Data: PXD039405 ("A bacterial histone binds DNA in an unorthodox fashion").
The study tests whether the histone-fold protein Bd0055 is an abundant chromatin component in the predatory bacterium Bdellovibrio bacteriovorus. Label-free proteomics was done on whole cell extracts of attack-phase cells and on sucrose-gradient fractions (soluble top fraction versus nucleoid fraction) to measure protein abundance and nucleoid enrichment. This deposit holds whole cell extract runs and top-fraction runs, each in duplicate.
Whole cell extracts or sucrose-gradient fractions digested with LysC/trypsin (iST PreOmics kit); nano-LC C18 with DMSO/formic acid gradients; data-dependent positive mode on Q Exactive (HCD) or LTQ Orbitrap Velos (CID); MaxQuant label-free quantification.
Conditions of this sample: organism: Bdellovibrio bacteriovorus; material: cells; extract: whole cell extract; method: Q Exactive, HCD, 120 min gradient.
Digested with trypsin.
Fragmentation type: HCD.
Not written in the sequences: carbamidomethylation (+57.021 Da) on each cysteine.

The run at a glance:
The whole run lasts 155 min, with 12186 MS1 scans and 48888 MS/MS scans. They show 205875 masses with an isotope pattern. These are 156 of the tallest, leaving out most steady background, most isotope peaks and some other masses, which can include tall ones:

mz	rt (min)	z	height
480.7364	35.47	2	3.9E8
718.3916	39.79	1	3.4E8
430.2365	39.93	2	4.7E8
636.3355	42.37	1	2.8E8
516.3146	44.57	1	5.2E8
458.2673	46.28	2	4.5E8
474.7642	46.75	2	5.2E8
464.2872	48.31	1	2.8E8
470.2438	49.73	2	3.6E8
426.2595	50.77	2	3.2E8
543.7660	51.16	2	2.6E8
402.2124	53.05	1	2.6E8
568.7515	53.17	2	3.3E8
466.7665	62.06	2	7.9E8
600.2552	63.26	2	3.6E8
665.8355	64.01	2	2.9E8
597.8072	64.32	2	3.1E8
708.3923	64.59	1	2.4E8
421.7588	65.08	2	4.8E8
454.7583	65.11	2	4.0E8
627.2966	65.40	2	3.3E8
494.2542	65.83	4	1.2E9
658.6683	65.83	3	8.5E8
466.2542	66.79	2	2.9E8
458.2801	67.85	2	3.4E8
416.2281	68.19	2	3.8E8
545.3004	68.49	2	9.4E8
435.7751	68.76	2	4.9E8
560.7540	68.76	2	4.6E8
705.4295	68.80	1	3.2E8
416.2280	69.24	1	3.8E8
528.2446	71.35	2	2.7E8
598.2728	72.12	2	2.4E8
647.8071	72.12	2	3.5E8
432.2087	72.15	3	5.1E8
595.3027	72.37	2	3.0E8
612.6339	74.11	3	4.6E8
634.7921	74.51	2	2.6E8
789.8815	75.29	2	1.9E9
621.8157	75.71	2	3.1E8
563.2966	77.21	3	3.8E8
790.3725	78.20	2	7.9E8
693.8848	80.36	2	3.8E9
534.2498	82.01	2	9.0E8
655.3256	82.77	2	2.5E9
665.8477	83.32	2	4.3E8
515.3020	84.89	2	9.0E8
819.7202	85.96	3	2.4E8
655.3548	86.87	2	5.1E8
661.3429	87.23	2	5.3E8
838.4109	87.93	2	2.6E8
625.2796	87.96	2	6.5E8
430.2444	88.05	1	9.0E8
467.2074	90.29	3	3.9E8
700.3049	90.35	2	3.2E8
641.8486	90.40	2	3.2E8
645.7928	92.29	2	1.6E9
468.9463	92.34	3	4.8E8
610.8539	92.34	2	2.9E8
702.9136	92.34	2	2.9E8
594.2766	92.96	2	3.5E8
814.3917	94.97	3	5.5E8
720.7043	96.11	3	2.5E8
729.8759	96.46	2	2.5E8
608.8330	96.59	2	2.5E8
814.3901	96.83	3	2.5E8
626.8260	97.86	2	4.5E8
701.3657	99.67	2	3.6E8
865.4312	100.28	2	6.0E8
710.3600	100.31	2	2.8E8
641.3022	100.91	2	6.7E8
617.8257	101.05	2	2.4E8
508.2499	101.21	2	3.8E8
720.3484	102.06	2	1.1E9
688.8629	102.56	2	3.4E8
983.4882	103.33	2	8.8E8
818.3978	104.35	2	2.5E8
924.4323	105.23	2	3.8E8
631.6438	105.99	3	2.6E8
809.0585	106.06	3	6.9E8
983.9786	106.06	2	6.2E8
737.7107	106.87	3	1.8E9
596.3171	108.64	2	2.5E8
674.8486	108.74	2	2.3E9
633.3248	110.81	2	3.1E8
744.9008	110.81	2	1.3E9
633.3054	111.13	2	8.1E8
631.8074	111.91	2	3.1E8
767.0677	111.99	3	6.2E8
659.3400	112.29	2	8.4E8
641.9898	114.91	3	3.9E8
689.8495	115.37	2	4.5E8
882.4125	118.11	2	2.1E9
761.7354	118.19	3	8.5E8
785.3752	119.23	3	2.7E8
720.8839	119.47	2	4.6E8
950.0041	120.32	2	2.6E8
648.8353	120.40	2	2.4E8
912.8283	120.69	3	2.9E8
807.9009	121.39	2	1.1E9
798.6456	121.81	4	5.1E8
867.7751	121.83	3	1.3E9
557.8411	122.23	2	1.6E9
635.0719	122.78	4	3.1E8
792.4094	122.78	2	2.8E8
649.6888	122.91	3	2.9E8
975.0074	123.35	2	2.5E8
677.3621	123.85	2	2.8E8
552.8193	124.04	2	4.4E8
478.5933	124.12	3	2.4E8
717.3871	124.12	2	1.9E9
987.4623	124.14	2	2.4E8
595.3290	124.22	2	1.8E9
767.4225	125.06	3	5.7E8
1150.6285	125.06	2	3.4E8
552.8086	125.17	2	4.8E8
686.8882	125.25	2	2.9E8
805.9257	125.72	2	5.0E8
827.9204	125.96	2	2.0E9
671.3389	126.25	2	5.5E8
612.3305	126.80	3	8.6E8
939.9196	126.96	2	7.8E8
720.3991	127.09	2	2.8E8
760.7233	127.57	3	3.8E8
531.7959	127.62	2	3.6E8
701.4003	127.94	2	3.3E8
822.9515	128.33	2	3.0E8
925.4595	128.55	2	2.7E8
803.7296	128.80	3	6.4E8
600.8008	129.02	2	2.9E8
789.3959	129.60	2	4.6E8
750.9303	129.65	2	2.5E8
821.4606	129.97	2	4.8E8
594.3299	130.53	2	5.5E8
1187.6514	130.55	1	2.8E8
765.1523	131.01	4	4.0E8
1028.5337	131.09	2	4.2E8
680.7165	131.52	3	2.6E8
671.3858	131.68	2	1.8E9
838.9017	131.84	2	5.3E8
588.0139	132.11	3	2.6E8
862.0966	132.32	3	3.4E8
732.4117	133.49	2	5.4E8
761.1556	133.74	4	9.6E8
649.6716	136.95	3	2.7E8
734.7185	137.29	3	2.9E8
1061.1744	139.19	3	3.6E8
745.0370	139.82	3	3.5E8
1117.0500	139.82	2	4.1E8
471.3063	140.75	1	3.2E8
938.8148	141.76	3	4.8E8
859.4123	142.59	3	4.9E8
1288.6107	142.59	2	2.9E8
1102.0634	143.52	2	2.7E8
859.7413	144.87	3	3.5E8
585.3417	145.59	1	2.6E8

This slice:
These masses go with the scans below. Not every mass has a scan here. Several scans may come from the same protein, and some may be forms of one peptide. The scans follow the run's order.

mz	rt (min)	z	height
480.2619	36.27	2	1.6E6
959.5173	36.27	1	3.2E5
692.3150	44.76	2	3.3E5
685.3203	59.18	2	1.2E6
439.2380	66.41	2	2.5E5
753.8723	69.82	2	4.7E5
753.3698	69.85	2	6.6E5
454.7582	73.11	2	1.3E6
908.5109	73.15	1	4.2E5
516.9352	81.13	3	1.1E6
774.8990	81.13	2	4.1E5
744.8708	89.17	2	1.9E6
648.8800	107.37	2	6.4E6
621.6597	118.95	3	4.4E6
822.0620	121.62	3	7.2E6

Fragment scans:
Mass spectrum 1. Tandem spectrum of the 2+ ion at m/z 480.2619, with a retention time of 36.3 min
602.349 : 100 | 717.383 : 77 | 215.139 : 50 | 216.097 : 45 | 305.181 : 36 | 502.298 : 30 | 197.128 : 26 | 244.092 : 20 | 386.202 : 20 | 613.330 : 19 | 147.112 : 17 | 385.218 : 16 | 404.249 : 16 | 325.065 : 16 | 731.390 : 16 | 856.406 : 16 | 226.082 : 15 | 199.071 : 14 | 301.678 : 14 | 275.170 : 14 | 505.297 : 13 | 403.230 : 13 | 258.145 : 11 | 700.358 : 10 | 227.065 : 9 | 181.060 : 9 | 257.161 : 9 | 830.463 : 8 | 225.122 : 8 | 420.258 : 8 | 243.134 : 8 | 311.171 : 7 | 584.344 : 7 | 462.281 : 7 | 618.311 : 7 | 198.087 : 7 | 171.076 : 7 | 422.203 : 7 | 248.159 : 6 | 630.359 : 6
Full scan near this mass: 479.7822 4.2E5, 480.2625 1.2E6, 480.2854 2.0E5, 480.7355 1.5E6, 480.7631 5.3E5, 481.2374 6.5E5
ID: ELSQVQQK (secure, 99%)
Fragment annotation: 147.11 y1; 215.14 a2; 225.12 b2-H2O; 243.13 b2; 257.16 y2-H2O; 258.15 y2-NH3; 275.17 y2; 385.22 y3-H2O; 386.20 y3-NH3; 403.23 y3; 502.30 y4; 613.33 y5-NH3; 630.36 y5; 700.36 y6-NH3; 717.38 y6; 830.46 y7
Likely interfering peptide: NEDPTVGTK, 2+, precursor 480.74. Ions: 244.09 b2; 248.16 y2; 305.18 y3; 404.25 y4; 505.30 y5; 602.35 y6

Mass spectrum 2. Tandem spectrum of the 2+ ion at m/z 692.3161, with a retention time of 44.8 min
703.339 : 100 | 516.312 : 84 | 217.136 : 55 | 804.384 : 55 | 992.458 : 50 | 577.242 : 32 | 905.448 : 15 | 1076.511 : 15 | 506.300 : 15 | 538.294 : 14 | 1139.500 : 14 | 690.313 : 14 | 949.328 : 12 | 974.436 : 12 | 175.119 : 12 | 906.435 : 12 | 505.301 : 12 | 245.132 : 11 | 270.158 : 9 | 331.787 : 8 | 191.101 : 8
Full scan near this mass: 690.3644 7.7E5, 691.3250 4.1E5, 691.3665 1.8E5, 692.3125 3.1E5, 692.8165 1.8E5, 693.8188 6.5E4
ID: MIM(ox)STTPESQSR (secure, 99%)
Fragment annotation: 175.12 y1; 217.14 a2; 245.13 b2; 703.34 y6; 804.38 y7; 905.45 y8; 992.46 y9; 1139.50 y10

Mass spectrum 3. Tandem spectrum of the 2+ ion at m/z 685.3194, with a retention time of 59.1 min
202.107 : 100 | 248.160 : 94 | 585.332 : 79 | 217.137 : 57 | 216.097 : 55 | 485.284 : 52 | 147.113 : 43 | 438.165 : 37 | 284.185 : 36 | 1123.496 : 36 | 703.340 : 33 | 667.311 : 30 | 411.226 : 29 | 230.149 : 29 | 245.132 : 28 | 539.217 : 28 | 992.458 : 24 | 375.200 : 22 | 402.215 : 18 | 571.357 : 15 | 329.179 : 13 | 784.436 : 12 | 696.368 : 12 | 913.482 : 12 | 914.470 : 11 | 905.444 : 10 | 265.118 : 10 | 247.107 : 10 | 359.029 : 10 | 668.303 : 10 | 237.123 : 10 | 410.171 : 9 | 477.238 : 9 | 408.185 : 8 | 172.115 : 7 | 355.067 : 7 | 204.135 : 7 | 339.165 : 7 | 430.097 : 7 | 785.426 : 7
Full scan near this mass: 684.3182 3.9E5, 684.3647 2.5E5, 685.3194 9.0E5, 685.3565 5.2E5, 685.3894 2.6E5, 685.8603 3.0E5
ID: MIMSTTPESQSR picked at isotope +2 (favoured, 80%)
Fragment annotation: 217.14 a2; 245.13 b2; 477.24 y4; 703.34 y6; 905.44 y8; 992.46 y9; 1123.50 y10

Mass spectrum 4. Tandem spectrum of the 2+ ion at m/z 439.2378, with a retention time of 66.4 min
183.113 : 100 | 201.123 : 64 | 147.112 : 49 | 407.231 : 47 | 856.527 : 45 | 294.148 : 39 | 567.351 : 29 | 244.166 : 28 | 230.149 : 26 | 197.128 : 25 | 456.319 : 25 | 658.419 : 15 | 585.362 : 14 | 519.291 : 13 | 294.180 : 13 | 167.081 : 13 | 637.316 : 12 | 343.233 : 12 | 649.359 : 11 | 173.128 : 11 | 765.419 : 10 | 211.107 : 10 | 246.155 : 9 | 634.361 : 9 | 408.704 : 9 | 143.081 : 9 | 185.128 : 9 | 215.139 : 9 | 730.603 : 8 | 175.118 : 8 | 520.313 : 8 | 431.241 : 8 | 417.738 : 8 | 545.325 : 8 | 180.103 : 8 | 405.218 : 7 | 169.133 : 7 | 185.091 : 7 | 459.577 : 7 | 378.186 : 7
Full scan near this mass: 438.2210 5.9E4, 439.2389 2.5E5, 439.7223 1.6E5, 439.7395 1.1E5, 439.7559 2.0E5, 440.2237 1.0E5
ID: EVELLM(ox)K (secure, 99%)
Fragment annotation: 147.11 y1; 201.12 a2; 211.11 b2-H2O; 230.15 y2-CH4SO; 294.15 y2; 343.23 y3-CH4SO; 407.23 y3; 456.32 y4-CH4SO; 520.31 y4; 585.36 y5-CH4SO; 649.36 y5

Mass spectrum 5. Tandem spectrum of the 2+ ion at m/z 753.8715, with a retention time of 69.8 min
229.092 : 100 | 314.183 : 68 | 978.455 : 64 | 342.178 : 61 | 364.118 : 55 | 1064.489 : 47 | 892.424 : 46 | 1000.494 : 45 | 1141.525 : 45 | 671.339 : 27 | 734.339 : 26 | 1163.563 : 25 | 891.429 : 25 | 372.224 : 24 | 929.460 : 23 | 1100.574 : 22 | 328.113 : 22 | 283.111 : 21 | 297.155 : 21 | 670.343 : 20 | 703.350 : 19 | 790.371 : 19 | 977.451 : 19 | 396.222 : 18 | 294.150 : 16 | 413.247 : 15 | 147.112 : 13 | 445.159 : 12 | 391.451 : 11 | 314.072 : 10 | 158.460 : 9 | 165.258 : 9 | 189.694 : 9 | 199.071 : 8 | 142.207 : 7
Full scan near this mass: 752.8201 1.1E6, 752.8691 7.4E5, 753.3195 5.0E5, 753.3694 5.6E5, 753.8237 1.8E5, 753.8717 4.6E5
ID: GGNIVATGTPDDIM(ox)K picked at isotope +2 (secure, 99%)
Fragment annotation: 147.11 y1; 229.09 b3; 294.15 y2; 314.18 a4; 328.11 internal PDD; 342.18 b4; 670.34 b8; 734.34 y6; 892.42 y8; 929.46 y9-CH4SO; 1000.49 y10-CH4SO; 1064.49 y10; 1163.56 y11

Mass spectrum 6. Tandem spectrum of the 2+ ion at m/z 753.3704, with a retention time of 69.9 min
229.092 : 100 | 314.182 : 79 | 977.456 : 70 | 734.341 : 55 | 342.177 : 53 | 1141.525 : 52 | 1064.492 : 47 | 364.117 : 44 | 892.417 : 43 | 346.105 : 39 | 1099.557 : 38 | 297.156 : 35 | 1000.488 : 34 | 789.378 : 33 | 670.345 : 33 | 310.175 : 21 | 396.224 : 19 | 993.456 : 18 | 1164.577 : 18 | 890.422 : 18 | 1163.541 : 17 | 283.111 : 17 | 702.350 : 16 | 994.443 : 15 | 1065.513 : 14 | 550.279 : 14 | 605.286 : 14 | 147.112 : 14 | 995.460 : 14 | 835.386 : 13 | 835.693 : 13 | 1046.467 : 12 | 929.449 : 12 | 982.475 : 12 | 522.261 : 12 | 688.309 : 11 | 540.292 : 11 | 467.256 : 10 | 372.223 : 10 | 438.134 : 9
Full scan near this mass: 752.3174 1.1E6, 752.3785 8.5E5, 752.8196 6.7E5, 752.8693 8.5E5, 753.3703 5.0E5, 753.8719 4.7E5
ID: GGNIVATGTPDDIM(ox)K picked at isotope +1 (secure, 99%)
Fragment annotation: 147.11 y1; 229.09 b3; 314.18 a4; 342.18 b4; 522.26 y4; 670.35 b8; 734.34 y6; 835.39 y7; 892.42 y8; 993.46 y9; 1000.49 y10-CH4SO; 1046.47 y10-H2O; 1064.49 y10; 1099.56 y11-CH4SO; 1163.54 y11

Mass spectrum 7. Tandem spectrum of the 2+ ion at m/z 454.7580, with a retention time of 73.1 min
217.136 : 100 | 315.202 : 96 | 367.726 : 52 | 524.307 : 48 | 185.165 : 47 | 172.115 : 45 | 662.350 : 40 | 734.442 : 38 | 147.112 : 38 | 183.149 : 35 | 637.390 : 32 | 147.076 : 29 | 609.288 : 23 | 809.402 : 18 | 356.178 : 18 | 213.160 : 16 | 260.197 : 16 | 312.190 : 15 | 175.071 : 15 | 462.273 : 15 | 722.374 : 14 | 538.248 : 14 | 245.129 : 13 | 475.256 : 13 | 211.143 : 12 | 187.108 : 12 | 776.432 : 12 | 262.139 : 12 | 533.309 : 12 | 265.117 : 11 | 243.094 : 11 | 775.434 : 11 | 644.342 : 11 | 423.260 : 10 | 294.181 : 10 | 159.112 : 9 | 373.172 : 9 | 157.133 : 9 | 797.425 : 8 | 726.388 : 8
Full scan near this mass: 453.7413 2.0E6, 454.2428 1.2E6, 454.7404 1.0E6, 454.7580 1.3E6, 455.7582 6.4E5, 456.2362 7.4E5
ID: SSPITYLK (secure, 99%)
Fragment annotation: 147.08 a2; 147.11 y1; 175.07 b2; 260.20 y2; 294.18 internal PIT-H2O; 312.19 internal PIT; 367.73 y6 2+; 423.26 y3; 475.26 internal PITY; 524.31 y4; 637.39 y5; 734.44 y6

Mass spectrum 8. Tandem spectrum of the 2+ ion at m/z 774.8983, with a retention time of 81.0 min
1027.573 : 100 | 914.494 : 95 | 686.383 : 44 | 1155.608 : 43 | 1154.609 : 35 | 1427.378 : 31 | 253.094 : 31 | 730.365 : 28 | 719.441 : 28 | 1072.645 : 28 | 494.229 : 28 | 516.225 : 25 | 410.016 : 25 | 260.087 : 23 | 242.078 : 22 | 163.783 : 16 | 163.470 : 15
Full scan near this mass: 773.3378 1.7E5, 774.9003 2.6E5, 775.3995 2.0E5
ID: GSDYVIDLGPEAGKK (probable, 90%)
Fragment annotation: 242.08 b3-H2O; 260.09 b3; 686.38 y7; 914.49 y9; 1027.57 y10

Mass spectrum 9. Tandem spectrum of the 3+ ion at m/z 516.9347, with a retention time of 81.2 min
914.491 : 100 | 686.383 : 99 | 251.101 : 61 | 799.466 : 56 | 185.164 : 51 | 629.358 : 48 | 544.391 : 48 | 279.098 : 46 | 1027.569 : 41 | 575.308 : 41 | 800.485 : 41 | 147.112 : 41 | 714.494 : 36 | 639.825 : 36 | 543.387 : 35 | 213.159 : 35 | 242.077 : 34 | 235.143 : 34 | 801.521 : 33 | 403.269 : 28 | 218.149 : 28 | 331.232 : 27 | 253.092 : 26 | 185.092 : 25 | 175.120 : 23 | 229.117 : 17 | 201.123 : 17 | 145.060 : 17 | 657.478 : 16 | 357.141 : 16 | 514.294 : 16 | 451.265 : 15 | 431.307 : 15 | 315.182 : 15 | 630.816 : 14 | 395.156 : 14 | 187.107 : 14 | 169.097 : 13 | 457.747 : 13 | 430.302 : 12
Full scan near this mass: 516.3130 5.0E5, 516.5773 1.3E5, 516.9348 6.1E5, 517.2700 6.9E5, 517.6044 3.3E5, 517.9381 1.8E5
The same neutral mass as scan 8, at another charge and at about the same time. The peaks in common include scan 8's y7, y9 and y10.
ID: GSDYVIDLGPEAGKK (secure, 99%)
Fragment annotation: 145.06 b2; 147.11 y1; 242.08 b3-H2O; 315.18 y6 2+; 403.27 y4; 457.75 y9 2+; 514.29 y10 2+; 629.36 y6; 686.38 y7; 799.47 y8; 914.49 y9; 1027.57 y10

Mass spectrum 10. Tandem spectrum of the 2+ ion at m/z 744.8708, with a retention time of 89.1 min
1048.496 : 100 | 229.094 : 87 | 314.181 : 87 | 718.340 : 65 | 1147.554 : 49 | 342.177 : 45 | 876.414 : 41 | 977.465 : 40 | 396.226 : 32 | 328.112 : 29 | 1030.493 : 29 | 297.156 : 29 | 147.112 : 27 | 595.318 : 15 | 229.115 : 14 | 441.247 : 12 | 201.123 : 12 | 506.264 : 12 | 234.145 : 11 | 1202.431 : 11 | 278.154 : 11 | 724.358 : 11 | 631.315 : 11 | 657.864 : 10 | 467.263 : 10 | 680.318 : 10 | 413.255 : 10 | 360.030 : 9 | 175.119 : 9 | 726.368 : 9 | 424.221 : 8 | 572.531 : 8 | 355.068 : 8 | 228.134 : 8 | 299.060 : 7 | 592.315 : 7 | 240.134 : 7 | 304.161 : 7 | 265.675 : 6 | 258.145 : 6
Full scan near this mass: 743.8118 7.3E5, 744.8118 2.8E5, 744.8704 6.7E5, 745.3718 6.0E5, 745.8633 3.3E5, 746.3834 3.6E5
ID: GGNIVATGTPDDIMK (secure, 99%)
Fragment annotation: 147.11 y1; 228.13 internal NI; 229.09 b3; 278.15 y2; 314.18 a4; 328.11 internal PDD; 342.18 b4; 424.22 b5-NH3; 441.25 b5; 506.26 y4; 595.32 b7-H2O; 718.34 y6; 876.41 y8; 977.47 y9; 1030.49 y10-H2O; 1048.50 y10; 1147.55 y11

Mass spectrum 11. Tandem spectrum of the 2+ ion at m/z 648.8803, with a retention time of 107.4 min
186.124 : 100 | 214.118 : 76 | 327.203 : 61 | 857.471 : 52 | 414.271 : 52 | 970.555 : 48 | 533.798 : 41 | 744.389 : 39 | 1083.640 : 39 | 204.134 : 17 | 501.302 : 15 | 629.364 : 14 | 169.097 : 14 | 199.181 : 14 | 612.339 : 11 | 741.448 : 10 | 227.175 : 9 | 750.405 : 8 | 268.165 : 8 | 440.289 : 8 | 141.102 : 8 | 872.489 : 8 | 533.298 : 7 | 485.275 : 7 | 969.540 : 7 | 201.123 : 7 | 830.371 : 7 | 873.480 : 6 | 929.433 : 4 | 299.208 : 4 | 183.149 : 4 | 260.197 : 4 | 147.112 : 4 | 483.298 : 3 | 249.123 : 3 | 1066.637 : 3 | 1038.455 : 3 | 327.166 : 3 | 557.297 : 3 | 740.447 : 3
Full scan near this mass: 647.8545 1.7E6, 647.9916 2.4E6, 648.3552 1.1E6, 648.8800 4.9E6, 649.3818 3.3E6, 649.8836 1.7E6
ID: NVLLIDQSPIGK (secure, 99%)
Fragment annotation: 147.11 y1; 186.12 a2; 199.18 internal LL-CO; 204.13 y2; 214.12 b2; 227.18 internal LL; 268.17 internal PIG; 299.21 a3; 327.20 b3; 414.27 y4; 440.29 b4; 501.30 y5; 612.34 y6-NH3; 629.36 y6; 744.39 y7; 857.47 y8; 970.56 y9; 1083.64 y10

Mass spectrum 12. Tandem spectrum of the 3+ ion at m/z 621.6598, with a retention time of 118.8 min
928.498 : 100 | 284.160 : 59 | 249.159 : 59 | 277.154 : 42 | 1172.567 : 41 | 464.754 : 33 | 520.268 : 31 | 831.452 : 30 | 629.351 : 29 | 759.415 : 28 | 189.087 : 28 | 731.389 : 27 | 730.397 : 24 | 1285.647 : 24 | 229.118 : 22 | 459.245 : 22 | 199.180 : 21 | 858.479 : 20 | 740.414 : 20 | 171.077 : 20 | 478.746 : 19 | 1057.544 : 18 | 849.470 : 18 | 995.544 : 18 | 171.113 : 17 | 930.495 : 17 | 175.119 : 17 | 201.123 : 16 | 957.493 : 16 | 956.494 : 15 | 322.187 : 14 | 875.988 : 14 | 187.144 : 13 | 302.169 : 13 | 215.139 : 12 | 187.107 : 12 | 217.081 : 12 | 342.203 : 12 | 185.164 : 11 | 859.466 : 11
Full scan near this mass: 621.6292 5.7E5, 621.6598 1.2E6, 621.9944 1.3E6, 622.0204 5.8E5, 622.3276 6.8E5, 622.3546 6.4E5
ID: STLYILDEPTTGLHFR (secure, 99%)
Fragment annotation: 171.08 b2-H2O; 171.11 internal GL; 175.12 y1; 187.14 internal TL-CO; 189.09 b2; 201.12 internal LD-CO; 215.14 internal TL; 229.12 internal LD; 249.16 internal LY-CO; 277.15 internal LY; 284.16 b3-H2O; 302.17 b3; 322.19 y2; 342.20 internal ILD; 459.25 y3; 464.75 y8 2+; 520.27 y9-H2O 2+; 629.35 y5; 730.40 y6; 831.45 y7; 928.50 y8; 1057.54 y9; 1172.57 y10; 1285.65 y11

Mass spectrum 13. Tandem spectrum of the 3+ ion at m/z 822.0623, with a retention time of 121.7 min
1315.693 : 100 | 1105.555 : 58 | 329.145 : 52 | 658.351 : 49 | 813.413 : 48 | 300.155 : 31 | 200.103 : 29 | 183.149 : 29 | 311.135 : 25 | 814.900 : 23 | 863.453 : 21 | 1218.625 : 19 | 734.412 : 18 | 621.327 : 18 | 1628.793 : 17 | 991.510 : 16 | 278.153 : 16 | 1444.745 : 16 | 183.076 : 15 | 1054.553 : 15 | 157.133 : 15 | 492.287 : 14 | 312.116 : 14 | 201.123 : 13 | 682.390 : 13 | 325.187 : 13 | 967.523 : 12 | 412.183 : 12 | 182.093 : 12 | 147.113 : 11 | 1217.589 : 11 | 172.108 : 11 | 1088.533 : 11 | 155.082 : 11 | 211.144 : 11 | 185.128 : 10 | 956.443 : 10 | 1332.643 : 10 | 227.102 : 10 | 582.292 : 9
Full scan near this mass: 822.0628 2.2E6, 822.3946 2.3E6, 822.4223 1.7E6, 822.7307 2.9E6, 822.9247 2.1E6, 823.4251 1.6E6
ID: ALDIEYMPAQDYSGLDGVEHIK (probable, 90%)
Fragment annotation: 147.11 y1; 157.13 a2; 185.13 b2; 300.16 b3; 682.39 y6; 814.90 y15 2+; 967.52 y9; 1054.55 y10; 1332.64 y12; 1628.79 y15
Likely interfering peptide: QAEPINQEIETLMK, 2+, precursor 822.42. Ions: 200.10 b2; 278.15 y2; 329.15 b3; 492.29 y4; 621.33 y5; 734.41 y6; 863.45 y7; 991.51 y8; 1105.56 y9; 1315.69 y11; 1444.75 y12

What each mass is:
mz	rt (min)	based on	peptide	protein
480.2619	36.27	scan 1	ELSQVQQK	uvrA
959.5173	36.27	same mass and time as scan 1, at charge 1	ELSQVQQK	uvrA
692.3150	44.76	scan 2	MIM(ox)STTPESQSR	uvrA
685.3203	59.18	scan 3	MIMSTTPESQSR picked at isotope +2 (uncertain)	uvrA, if the peptide is right
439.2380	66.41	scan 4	EVELLM(ox)K	uvrA
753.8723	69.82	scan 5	GGNIVATGTPDDIM(ox)K picked at isotope +2	uvrA
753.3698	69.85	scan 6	GGNIVATGTPDDIM(ox)K picked at isotope +1	uvrA
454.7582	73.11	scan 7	SSPITYLK	uvrA
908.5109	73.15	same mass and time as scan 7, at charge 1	SSPITYLK	uvrA
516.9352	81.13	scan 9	GSDYVIDLGPEAGKK	uvrA
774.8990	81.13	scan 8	GSDYVIDLGPEAGKK	uvrA
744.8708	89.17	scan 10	GGNIVATGTPDDIMK	uvrA
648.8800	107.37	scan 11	NVLLIDQSPIGK	uvrA
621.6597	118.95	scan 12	STLYILDEPTTGLHFR	uvrA
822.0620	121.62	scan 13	ALDIEYMPAQDYSGLDGVEHIK	uvrA

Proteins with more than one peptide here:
- Scans 1, 2, 4, 5, 6, 7, 8, 9, 10, 11, 12 and 13: 9 peptides of UvrABC system protein A (uvrA, Q6MRC9). These scans cover residues 698-731, 735-742, 749-760, 879-909 and 933-962 of its 982 residues. Scan 3 may belong here too.